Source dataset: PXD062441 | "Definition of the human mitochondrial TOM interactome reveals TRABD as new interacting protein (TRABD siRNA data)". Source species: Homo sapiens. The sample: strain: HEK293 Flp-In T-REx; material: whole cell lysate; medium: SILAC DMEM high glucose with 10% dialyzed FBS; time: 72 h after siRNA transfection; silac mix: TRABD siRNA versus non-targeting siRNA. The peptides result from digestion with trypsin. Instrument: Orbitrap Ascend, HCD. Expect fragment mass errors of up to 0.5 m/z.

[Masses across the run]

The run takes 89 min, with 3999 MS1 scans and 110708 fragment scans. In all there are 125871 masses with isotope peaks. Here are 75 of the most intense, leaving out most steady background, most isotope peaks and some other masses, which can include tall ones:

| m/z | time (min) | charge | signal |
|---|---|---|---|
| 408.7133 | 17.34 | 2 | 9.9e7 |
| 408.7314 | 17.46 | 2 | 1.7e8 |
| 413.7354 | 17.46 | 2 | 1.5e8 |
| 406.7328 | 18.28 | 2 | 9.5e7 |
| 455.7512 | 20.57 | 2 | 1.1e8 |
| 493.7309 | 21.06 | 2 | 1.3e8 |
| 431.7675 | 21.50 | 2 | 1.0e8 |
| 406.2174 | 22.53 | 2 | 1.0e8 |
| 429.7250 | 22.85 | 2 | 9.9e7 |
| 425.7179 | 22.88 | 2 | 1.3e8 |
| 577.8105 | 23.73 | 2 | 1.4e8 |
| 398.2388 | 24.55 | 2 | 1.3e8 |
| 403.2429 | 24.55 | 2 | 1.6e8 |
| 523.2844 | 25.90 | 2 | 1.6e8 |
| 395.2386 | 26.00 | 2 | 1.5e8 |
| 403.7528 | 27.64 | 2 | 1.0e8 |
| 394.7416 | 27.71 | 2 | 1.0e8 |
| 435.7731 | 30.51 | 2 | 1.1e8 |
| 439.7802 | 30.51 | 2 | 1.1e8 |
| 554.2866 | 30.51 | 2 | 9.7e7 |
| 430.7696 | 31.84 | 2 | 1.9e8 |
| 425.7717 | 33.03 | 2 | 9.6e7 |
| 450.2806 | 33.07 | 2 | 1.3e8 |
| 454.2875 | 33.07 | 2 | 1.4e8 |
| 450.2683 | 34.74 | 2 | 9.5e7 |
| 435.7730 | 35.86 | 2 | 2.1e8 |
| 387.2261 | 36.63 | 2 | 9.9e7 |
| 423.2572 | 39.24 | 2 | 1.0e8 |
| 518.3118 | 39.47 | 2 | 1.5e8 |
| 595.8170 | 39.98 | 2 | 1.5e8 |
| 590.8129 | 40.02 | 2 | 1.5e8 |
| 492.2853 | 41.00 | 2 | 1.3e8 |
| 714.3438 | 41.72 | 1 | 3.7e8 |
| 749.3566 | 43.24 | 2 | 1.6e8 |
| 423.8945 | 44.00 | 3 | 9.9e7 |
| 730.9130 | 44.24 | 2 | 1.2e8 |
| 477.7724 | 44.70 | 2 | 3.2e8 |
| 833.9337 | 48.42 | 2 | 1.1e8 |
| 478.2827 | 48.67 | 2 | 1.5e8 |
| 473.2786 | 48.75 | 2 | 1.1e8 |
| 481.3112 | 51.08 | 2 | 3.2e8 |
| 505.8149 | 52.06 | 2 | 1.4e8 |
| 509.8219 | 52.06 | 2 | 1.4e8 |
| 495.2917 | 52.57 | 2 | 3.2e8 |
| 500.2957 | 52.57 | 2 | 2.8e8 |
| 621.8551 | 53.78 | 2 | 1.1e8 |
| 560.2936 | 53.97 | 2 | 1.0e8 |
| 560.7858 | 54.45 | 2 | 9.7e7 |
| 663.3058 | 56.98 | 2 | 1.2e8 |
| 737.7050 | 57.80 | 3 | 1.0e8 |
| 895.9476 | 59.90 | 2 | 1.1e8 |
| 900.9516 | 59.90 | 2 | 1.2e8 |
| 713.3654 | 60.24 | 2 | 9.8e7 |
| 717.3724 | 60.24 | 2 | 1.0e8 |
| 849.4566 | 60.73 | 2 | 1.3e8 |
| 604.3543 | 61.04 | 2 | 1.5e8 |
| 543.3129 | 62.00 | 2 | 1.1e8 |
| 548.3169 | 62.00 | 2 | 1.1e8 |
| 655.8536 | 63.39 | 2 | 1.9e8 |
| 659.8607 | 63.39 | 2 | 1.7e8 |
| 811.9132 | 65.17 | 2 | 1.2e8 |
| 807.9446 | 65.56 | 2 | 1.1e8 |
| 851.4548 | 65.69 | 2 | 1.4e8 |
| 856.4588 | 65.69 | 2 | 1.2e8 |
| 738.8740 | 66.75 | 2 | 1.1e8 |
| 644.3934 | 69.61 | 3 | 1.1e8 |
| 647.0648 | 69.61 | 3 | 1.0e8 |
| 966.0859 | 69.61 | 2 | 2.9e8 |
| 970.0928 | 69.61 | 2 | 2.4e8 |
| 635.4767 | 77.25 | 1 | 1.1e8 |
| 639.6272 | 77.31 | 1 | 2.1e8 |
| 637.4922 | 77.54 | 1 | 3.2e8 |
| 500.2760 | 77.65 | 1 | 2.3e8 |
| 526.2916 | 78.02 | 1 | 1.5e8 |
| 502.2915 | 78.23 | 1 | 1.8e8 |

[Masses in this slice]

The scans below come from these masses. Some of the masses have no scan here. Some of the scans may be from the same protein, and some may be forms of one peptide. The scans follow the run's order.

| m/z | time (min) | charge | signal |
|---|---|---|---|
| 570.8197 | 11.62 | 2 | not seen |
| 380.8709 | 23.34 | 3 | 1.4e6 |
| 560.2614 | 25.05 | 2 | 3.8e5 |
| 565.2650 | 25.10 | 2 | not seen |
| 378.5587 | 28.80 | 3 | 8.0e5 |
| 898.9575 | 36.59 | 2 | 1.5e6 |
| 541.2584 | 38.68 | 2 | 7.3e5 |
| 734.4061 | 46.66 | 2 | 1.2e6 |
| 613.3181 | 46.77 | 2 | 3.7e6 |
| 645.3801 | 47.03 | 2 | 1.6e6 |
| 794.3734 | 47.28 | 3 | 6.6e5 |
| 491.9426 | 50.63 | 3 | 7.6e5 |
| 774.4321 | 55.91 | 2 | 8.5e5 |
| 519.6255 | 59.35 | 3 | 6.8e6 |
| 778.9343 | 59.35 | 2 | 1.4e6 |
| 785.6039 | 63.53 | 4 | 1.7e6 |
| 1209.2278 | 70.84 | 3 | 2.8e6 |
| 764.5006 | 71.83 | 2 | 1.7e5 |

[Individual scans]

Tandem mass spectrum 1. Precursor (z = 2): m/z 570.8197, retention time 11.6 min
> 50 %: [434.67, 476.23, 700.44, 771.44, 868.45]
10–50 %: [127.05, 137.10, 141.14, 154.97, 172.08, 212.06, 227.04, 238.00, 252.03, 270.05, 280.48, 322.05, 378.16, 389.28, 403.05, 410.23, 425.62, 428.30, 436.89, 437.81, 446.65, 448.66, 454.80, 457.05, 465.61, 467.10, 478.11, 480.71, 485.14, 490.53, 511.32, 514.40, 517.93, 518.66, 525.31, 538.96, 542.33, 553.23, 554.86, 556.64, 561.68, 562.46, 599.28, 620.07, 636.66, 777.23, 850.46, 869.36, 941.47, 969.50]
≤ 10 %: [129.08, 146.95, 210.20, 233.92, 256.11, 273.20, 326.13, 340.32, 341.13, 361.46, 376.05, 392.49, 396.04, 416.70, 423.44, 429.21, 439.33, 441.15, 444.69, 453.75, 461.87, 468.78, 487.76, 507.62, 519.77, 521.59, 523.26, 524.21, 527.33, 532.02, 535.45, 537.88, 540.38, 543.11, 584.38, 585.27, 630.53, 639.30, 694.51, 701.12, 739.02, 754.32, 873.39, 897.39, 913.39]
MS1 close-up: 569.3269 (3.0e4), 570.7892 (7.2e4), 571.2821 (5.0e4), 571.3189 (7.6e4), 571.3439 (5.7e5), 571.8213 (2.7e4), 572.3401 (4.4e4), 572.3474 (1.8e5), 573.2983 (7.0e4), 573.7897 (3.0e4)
Suggested sequence: LNK[Label:13C(6)15N(2)]HEENLK[Label:13C(6)15N(2)] (prob. 40%)
Peak assignments:
y1 154.97
y6 2+ 389.28
y4 511.32
y8 2+ 514.40
precursor-H2O 2+ 561.68
y6 777.23
b7 873.39
y7 913.39

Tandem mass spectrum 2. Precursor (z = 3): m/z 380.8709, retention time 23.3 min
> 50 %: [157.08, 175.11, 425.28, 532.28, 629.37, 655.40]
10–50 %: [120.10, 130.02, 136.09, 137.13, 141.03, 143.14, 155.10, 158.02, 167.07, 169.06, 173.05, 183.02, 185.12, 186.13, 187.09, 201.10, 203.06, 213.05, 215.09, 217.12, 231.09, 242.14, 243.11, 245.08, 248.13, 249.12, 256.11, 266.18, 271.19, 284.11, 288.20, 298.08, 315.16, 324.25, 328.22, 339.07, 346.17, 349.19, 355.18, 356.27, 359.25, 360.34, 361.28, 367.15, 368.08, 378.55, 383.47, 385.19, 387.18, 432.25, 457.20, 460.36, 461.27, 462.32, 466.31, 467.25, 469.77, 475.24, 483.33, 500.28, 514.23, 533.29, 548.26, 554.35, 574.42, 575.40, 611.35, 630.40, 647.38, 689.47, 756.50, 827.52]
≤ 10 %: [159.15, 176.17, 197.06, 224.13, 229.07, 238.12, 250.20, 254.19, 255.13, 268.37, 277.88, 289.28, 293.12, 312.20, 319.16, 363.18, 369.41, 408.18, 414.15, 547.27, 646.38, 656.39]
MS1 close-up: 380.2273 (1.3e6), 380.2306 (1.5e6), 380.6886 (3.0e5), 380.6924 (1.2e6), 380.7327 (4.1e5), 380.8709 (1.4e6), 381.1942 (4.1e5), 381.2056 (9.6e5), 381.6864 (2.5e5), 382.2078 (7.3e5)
Suggested sequence: ALEATTEHIR (prob. 99%)
Peak assignments:
y1-H2O or a2 157.08
y1 175.11
b2 185.12
y2 288.20
y5 2+ 328.22
b4 385.19
y3 425.28
y4 554.35
y5 655.40
y5 M+1 656.39
y6 756.50
y7 827.52

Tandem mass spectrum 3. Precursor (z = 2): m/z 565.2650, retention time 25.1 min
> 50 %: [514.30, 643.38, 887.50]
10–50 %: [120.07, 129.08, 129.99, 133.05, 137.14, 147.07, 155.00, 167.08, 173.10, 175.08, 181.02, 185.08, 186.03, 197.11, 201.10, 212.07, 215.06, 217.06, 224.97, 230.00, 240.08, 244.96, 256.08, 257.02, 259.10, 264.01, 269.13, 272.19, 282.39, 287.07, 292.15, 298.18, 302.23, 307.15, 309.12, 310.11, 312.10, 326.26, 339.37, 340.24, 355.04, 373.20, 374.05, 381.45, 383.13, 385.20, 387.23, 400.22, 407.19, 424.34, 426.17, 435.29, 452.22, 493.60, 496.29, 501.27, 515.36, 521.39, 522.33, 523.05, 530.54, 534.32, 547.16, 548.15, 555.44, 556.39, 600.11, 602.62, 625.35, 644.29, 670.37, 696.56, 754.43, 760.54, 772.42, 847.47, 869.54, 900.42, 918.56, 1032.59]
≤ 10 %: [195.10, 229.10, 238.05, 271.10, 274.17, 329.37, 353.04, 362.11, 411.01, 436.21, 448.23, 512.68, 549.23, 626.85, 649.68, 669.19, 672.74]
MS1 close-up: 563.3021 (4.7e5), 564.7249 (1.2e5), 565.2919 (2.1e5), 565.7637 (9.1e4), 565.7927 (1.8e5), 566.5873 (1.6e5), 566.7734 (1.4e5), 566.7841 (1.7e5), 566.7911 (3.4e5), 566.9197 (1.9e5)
Suggested sequence: ELDEEESIR[Label:13C(6)15N(4)] (prob. 99%)
Peak assignments:
y1 185.08
a2 215.06
y2 298.18
b3-H2O 340.24
y3 385.20
y4-H2O 496.29
y4 514.30
y4 M+1 515.36
y5-H2O 625.35
y5 643.38
y5 M+1 644.29
y6-H2O 754.43
y6 772.42
y7 887.50

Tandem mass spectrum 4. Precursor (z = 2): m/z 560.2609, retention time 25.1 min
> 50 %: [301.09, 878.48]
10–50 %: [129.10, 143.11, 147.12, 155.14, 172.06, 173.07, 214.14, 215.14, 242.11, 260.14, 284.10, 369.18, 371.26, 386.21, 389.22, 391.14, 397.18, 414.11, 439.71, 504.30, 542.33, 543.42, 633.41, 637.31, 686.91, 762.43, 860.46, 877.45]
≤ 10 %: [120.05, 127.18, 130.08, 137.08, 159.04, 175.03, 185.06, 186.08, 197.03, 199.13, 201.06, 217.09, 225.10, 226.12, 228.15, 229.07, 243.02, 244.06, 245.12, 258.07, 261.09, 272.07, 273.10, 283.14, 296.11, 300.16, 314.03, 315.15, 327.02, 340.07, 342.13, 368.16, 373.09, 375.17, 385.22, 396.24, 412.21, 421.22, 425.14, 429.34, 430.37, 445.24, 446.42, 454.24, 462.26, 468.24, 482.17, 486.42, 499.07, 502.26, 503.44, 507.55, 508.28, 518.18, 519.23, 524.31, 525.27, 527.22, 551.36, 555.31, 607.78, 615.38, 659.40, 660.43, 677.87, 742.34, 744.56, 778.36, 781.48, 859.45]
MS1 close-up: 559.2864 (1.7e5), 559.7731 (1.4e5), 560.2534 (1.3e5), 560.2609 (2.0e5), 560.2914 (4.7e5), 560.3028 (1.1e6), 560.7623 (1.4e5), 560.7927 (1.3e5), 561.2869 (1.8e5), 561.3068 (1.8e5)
Relative to scan 3, the neutral mass is about 10.01 Da lighter. Shifted by that mass: scan 3's y1 to 175.03, y3 to 375.17, y4 to 504.30, y5 to 633.41, y6 to 762.43.
Suggested sequence: ELDEEESIR (prob. 90%)
Peak assignments:
y1 175.03
b2-H2O 225.10
y3 375.17
y4-H2O 486.42
y4 504.30
y5-H2O 615.38
y5 633.41
y6 762.43
y7-H2O 859.45
y7-NH3 860.46
y7 877.45

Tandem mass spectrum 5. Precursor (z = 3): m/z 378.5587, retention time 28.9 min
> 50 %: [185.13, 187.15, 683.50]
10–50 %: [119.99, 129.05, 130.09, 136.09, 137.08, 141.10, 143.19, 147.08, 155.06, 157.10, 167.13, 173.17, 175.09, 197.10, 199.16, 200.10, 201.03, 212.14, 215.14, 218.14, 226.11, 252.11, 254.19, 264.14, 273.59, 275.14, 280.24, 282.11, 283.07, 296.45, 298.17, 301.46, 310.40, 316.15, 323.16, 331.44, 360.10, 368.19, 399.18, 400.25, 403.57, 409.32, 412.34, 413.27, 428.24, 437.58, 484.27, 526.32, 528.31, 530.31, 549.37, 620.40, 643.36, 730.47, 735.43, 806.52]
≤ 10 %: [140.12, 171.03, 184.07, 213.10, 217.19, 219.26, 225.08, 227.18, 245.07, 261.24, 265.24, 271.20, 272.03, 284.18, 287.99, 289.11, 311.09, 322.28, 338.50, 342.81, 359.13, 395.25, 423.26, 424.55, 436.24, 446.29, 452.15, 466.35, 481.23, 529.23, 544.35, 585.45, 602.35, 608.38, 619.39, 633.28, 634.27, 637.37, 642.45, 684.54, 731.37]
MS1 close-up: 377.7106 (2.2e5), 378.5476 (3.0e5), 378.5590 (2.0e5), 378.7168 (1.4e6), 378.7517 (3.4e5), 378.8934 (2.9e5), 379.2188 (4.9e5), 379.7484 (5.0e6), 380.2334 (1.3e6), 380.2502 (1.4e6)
Suggested sequence: TLLADK[Label:13C(6)15N(2)]GEIR[Label:13C(6)15N(4)] (prob. 99%)
Peak assignments:
y1-H2O 167.13
y1 185.13
a2 187.15
b2-H2O 197.10
b2 215.14
y2-H2O 280.24
y2 298.17
y6 2+ 368.19
b4 399.18
y4 484.27
y5-H2O 602.35
y5 620.40
y6 735.43
y7 806.52

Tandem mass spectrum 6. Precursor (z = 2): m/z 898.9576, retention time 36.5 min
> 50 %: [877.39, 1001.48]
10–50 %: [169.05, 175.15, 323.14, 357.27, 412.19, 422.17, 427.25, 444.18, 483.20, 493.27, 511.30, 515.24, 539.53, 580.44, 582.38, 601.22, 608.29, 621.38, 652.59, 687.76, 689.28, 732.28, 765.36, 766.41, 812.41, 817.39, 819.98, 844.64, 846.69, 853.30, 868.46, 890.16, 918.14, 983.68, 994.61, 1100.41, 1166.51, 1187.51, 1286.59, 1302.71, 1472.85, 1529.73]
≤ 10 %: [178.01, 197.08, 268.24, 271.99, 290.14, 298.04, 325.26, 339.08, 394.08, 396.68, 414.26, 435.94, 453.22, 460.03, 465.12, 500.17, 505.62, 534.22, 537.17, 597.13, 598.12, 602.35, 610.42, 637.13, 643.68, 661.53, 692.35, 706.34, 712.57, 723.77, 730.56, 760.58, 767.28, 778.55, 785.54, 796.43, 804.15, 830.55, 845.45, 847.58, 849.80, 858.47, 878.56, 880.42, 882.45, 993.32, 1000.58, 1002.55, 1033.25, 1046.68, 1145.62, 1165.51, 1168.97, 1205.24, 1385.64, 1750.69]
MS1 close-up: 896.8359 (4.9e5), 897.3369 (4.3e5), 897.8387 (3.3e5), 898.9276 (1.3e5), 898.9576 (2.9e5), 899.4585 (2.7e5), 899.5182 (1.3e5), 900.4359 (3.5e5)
Suggested sequence: APVGSVVSVPSQSSASSDK[Label:13C(6)15N(2)] (prob. 99%)
Peak assignments:
b2 169.05
b3 268.24
b4 325.26
y3 357.27
b5 412.19
y4-NH3 427.25
y4 444.18
a6 483.20
b6-H2O 493.27
b6 511.30
y5 515.24
a7 582.38
b7 610.42
y7 689.28
y16 2+ 765.36
b9 796.43
y8 817.39
precursor-H2O 2+ 890.16
y10 1001.48
y10 M+1 1002.55
y11 1100.41
y12 1187.51
y13 1286.59
y14 1385.64
y16 1529.73

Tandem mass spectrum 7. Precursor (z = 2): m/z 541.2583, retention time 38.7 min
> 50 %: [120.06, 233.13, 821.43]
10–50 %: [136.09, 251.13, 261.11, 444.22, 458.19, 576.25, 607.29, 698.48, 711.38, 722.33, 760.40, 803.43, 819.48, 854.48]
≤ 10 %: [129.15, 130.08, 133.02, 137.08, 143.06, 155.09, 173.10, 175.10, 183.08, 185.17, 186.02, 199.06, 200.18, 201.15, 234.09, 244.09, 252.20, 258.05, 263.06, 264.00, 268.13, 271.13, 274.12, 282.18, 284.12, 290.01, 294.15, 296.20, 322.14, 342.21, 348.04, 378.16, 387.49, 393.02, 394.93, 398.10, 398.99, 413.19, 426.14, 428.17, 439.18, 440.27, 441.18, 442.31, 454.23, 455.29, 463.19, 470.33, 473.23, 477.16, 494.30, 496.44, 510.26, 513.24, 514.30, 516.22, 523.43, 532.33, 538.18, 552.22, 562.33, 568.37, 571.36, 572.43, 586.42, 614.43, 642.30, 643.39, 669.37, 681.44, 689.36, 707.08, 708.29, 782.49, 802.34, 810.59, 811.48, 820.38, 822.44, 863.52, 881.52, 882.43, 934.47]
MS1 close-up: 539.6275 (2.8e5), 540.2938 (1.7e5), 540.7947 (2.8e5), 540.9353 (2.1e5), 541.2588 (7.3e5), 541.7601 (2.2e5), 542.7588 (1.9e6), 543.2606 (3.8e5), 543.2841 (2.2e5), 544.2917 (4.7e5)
Suggested sequence: FIVDYC[Carbamidomethyl]EK[Label:13C(6)15N(2)] (prob. 99%)
Peak assignments:
Y immonium 136.09
y1 155.09
a2 233.13
b2 261.11
y2 284.12
b3-H2O 342.21
y3 444.22
y4 607.29
y5 722.33
y6-H2O 803.43
y6 821.43
y6 M+1 822.44
y7 934.47

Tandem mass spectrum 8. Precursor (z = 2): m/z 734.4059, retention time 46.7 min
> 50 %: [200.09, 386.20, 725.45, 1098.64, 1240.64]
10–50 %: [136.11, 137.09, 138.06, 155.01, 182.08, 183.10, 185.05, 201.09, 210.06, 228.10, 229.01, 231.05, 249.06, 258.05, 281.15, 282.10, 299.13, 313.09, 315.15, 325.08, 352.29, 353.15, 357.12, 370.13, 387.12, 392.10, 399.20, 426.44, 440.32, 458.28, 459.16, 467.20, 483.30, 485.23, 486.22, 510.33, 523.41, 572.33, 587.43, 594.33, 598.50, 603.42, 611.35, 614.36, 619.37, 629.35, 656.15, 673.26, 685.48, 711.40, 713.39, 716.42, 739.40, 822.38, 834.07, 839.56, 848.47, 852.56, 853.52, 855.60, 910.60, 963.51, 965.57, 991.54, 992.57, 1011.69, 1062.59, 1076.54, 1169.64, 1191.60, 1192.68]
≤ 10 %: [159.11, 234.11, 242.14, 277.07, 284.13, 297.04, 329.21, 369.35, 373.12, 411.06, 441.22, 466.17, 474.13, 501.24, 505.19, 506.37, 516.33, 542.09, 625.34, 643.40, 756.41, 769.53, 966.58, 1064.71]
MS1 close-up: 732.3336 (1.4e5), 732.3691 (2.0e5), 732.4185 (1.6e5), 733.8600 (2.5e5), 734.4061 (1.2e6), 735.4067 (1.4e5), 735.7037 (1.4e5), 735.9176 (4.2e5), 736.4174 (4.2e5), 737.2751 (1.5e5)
Suggested sequence: QVAASTAQLLVAC[Carbamidomethyl]K[Label:13C(6)15N(2)] (prob. 99%)
Peak assignments:
y1-NH3 138.06
y1 155.01
a2 200.09
b2-H2O 210.06
b2 228.10
b3-H2O 281.15
b3-NH3 282.10
b3 299.13
y2 315.15
b4-H2O 352.29
b4 370.13
y3 386.20
y3 M+1 387.12
y4-H2O 467.20
y4 485.23
y4 M+1 486.22
y9 2+ 506.37
b7-H2O 611.35
b7 629.35
y6 711.40
precursor-H2O 2+ 725.45
b8-H2O 739.40
y7 839.56
y8 910.60
b10-H2O 965.57
b10-H2O M+1 966.58
y9 1011.69
y10 1098.64
y11 1169.64
y12 1240.64

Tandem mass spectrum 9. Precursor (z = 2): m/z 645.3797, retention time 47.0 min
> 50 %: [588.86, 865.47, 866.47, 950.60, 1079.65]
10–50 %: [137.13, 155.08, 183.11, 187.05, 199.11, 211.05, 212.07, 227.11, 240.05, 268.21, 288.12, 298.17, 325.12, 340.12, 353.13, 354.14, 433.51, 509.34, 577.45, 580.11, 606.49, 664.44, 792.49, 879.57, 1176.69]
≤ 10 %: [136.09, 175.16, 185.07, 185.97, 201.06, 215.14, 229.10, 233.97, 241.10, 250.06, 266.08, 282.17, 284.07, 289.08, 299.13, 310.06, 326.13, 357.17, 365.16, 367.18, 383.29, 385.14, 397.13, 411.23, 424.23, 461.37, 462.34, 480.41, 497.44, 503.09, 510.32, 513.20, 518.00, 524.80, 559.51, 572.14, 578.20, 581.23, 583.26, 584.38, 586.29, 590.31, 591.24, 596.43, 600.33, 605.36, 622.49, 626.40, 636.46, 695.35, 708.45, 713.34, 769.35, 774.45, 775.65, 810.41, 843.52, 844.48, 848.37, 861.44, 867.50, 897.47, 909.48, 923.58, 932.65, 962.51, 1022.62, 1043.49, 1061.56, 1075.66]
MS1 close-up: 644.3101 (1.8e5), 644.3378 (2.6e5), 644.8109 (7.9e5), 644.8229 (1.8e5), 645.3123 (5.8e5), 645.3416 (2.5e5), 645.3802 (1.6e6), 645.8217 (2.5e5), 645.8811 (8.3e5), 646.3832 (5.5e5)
Suggested sequence: LPEASQSPLVLK[Label:13C(6)15N(2)] (prob. 99%)
Peak assignments:
y1-H2O 137.13
y1 155.08
a2 183.11
b2 211.05
y2 268.21
b3 340.12
y3 367.18
a4 383.29
b4 411.23
y4-H2O 462.34
y4 480.41
y5-H2O 559.51
y5 577.45
y11 2+ 588.86
b6 626.40
precursor-H2O 2+ 636.46
y6 664.44
b7-H2O 695.35
b7 713.34
y7-H2O 774.45
y7 792.49
b8 810.41
y8-H2O 861.44
y8 879.57
b9 923.58
y9-H2O 932.65
y9 950.60
b10 1022.62
y10 1079.65
y11 1176.69

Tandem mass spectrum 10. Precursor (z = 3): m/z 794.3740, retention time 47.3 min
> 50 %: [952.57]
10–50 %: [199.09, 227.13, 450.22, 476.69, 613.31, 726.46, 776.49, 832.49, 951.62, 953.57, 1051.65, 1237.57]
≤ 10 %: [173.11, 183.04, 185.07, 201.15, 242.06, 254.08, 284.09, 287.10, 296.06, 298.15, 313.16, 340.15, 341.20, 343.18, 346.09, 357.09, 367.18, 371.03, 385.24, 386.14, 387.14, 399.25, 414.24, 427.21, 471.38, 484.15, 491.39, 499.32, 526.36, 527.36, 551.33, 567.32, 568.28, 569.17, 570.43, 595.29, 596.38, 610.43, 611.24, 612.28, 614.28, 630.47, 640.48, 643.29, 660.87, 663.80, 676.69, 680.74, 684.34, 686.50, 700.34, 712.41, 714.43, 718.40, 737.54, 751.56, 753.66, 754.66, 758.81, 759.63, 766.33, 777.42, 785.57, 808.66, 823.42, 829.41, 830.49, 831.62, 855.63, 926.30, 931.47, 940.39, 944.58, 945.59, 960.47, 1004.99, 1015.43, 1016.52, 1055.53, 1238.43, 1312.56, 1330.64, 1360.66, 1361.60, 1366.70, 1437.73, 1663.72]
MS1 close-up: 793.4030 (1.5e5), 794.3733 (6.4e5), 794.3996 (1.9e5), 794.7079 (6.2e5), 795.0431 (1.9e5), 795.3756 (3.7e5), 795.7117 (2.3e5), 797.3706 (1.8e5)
Suggested sequence: ISATEDTPEAEGEVPELYHQR[Label:13C(6)15N(4)] (prob. 99%)
Peak assignments:
a2 173.11
y1 185.07
b2 201.15
b3-H2O 254.08
y2 313.16
y3 450.22
y7 2+ 476.69
b10-H2O 2+ 499.32
y4-H2O 595.29
y4 613.31
y4 M+1 614.28
b7-H2O 700.34
b7 718.40
y5 726.46
y14 2+ 832.49
y16 2+ 940.39
y7 952.57
y7 M+1 953.57
y17 2+ 1004.99
b10 1015.43
b10 M+1 1016.52
y8 1051.65
y18 2+ 1055.53
y10 1237.57
y10 M+1 1238.43
b13-H2O 1312.56
b13 1330.64
y11 1366.70
y12 1437.73
y14 1663.72

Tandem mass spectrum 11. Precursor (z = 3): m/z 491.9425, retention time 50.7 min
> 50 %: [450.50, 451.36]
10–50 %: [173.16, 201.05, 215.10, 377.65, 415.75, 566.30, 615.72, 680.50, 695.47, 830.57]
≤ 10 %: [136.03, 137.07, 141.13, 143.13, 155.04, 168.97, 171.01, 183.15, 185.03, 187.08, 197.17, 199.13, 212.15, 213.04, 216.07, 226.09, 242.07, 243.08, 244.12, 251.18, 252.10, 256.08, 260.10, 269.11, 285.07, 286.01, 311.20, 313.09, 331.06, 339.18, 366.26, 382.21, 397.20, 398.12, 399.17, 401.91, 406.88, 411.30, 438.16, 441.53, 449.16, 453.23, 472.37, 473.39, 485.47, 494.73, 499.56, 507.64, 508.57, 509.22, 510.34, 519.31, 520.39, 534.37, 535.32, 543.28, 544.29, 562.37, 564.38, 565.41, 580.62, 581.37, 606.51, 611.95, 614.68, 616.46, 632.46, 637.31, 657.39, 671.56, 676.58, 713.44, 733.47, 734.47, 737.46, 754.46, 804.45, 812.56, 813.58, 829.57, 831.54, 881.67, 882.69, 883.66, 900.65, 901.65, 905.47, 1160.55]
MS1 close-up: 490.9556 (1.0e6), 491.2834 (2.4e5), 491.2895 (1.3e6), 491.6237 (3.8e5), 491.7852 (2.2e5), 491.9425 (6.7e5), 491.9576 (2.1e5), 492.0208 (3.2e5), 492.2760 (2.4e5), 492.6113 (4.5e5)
Suggested sequence: SLLGDSAPTLHLNK[Label:13C(6)15N(2)] (prob. 99%)
Peak assignments:
y1 155.04
a2 173.16
b2 201.05
y4 2+ 260.10
y2 269.11
y3 382.21
y7 2+ 415.75
y4 519.31
y4 M+1 520.39
y5 632.46
y6 733.47
y7 830.57
y7 M+1 831.54
y8 901.65
y11 1160.55

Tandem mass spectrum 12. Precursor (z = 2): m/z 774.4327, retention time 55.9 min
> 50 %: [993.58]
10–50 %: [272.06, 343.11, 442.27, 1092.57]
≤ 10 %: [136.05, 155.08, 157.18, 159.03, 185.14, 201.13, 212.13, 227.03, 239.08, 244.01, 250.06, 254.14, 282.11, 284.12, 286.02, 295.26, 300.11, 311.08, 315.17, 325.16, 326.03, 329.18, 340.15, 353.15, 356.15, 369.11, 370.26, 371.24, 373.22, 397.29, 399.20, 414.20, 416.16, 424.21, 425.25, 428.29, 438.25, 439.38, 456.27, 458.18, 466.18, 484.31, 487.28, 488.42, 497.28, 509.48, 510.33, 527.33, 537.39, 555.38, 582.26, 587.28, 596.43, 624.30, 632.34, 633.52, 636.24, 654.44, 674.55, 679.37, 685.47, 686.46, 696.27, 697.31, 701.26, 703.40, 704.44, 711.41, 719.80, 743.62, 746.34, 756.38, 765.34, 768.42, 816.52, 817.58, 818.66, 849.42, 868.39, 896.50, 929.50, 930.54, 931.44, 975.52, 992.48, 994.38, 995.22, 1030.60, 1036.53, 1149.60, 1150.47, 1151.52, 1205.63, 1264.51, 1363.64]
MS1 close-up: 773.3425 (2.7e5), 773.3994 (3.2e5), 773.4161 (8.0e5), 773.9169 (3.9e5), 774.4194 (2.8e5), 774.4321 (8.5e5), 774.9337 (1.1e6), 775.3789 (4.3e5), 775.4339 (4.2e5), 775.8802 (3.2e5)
Suggested sequence: AISALVPQGGPVLC[Carbamidomethyl]R[Label:13C(6)15N(4)] (prob. 99%)
Peak assignments:
a2 157.18
b3-H2O 254.14
b3 272.06
a4 315.17
b4-H2O 325.16
b4 343.11
a5 428.29
b5-H2O 438.25
b5 456.27
y3 458.18
y9 2+ 497.28
b6-H2O 537.39
b6 555.38
y5 654.44
y6 711.41
y7 768.42
y8 896.50
y9-H2O 975.52
y9 993.58
y10 1092.57
y11 1205.63

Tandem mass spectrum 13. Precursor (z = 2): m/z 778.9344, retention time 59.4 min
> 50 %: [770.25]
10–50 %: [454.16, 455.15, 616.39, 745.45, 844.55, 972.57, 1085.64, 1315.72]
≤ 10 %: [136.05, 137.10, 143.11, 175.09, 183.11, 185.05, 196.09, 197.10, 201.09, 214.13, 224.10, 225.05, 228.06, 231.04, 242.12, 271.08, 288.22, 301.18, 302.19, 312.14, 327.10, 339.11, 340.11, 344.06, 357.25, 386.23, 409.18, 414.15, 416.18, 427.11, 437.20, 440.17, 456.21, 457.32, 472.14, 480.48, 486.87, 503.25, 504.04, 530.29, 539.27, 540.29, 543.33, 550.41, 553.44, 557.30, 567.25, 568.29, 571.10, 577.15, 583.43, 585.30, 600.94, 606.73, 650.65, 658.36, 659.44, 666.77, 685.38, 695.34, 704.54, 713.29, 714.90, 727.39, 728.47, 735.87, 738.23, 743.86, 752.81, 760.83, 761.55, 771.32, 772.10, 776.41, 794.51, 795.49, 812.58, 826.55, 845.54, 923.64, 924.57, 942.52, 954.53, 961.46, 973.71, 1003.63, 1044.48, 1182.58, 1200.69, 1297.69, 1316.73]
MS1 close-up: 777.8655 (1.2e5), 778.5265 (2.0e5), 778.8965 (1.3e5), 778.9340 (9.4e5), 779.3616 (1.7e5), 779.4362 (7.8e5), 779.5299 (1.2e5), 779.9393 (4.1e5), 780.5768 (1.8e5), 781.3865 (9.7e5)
Suggested sequence: QLDDLKVELSQLR (prob. 99%)
Peak assignments:
y1 175.09
a2 214.13
b2-H2O 224.10
b2-NH3 225.05
b2 242.12
b3-H2O 339.11
b3-NH3 340.11
y3 416.18
b4-H2O 454.16
b4-NH3 455.15
b4-NH3 M+1 456.21
b4 472.14
y8 2+ 486.87
y4 503.25
y9 2+ 543.33
a5 557.30
b5-H2O 567.25
b5 585.30
y10 2+ 600.94
y5 616.39
y11 2+ 658.36
b6-H2O 695.34
b6 713.29
y12 2+ 714.90
y6 745.45
precursor-H2O 2+ 770.25
b7-NH3 795.49
b7 812.58
y7 844.55
y7 M+1 845.54
b8-NH3 924.57
y8 972.57
y8 M+1 973.71
y9 1085.64
y10 1200.69
y11 1315.72
y11 M+1 1316.73

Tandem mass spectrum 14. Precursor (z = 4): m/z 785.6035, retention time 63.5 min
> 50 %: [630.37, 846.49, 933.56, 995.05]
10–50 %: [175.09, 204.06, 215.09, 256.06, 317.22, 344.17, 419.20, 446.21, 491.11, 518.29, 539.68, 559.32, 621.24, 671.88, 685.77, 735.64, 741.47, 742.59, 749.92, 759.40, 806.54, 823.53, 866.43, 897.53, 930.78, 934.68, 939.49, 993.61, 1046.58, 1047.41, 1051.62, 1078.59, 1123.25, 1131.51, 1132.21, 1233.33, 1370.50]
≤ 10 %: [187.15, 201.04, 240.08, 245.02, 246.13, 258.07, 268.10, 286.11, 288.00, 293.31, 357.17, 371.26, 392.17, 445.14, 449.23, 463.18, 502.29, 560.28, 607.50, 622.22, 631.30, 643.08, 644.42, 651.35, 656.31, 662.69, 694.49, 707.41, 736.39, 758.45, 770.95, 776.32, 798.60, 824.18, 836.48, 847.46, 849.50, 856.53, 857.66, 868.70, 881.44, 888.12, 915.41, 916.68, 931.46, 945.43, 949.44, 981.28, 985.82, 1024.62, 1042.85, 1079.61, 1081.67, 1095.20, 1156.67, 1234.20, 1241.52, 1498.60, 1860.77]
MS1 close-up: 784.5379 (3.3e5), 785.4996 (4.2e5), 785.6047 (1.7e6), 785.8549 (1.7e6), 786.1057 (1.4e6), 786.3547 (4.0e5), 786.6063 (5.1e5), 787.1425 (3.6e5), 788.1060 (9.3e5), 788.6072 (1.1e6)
Suggested sequence: VDEFPLC[Carbamidomethyl]GHM[Carbamidomethyl]VSDEYEQLSSEALEAAR (prob. 35%); or VDEFPLC[Carbamidomethyl]GH[Carbamidomethyl]MVSDEYEQLSSEALEAAR (prob. 30%)
Localization is not certain.
Peak assignments under the best match:
y1 175.09
a2 187.15
b2 215.09
y3 317.22
b3 344.17
y4 446.21
a4 463.18
b4 491.11
y5 559.32
y6 630.37
y6 M+1 631.30
b11 2+ 671.88
y19 3+ or y7-H2O 741.47
y7 759.40
y14 2+ 798.60
y8 846.49
y8 M+1 847.46
y9-H2O 915.41
y9 933.56
y9 M+1 934.68
y17 2+ 949.44
y18 2+ 1042.85
y10 1046.58
y20-NH3 2+ or y20-H2O 2+ 1131.51
y11-H2O 1156.67

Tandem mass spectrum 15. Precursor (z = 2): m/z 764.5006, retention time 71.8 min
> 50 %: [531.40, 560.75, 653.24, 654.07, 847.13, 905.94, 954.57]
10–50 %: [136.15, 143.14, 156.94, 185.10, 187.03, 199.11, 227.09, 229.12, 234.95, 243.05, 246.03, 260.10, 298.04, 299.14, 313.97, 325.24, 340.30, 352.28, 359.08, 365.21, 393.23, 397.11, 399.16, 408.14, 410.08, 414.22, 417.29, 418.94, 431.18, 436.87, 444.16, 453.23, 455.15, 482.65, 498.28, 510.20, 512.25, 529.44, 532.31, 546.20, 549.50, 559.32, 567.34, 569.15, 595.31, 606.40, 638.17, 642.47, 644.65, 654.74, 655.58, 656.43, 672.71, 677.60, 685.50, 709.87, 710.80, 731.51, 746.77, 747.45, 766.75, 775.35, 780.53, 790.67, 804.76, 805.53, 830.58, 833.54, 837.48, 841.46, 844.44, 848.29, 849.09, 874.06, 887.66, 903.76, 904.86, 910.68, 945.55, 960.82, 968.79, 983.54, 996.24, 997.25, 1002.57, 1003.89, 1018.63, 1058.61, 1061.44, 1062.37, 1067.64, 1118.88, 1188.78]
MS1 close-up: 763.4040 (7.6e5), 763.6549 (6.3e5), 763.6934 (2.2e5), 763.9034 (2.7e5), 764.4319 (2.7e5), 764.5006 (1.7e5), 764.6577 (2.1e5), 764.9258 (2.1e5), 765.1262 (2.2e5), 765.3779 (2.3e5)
Suggested sequence: LLLGIDILQPAIIK[Label:13C(6)15N(2)] (prob. 60%)
Peak assignments:
a2 199.11
b2 227.09
b3 340.30
b4 397.11
b5 or y9 2+ 510.20
y5-H2O 531.40
y5-H2O M+1 532.31
y5 549.50
y6 677.60
y7 790.67
b8-H2O 833.54
y8 903.76
y9 1018.63
b10-H2O 1058.61
y11 1188.78

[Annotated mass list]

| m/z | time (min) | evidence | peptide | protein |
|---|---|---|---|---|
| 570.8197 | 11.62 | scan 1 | LNK[Label:13C(6)15N(2)]HEENLK[Label:13C(6)15N(2)] (only a guess) | RPL35, if the peptide is right |
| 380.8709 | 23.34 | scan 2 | ALEATTEHIR | TLN1 |
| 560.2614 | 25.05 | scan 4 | ELDEEESIR | KIFBP |
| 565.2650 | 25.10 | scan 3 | ELDEEESIR[Label:13C(6)15N(4)] | KIFBP |
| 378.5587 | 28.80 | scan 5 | TLLADK[Label:13C(6)15N(2)]GEIR[Label:13C(6)15N(4)] | MTA1 (or a close relative) |
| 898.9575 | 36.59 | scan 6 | APVGSVVSVPSQSSASSDK[Label:13C(6)15N(2)] | AGFG1 |
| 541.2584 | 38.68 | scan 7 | FIVDYC[Carbamidomethyl]EK[Label:13C(6)15N(2)] | KIFBP |
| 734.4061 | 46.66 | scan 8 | QVAASTAQLLVAC[Carbamidomethyl]K[Label:13C(6)15N(2)] | TLN1 (or a close relative) |
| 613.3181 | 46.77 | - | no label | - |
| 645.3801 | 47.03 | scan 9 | LPEASQSPLVLK[Label:13C(6)15N(2)] | MTA1 |
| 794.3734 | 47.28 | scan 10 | ISATEDTPEAEGEVPELYHQR[Label:13C(6)15N(4)] | KIFBP |
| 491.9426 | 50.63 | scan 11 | SLLGDSAPTLHLNK[Label:13C(6)15N(2)] | AGFG1 |
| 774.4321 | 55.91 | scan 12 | AISALVPQGGPVLC[Carbamidomethyl]R[Label:13C(6)15N(4)] | MTA1 |
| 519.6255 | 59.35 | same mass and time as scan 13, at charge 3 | QLDDLKVELSQLR | RPL35 |
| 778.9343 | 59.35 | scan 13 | QLDDLKVELSQLR | RPL35 |
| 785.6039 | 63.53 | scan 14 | VDEFPLC[Carbamidomethyl]GHM[Carbamidomethyl]VSDEYEQLSSEALEAAR (only a guess) | RPL10, if the peptide is right |
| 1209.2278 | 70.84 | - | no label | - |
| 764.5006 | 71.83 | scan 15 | LLLGIDILQPAIIK[Label:13C(6)15N(2)] (uncertain) | FANCD2, if the peptide is right |

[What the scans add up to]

- Scans 2 and 8: 2 peptides of Talin-1 (TLN1, Q9Y490). These scans cover residues 2145-2154 and 2430-2443 of its 2541 residues. 1 of the peptides could also come from a close relative.
- Scans 3, 4, 7 and 10: 3 peptides of KIF-binding protein (KIFBP, Q96EK5). These scans cover residues 286-306, 351-359 and 578-585 of its 621 residues.
- Scans 5, 9 and 12: 3 peptides of Metastasis-associated protein MTA1 (MTA1, Q13330). These scans cover residues 159-168, 268-282 and 516-527 of its 715 residues. 1 of the peptides could also come from a close relative.
- Scans 6 and 11: 2 peptides of Arf-GAP domain and FG repeat-containing protein 1 (AGFG1, P52594). These scans cover residues 162-175 and 355-373 of its 562 residues.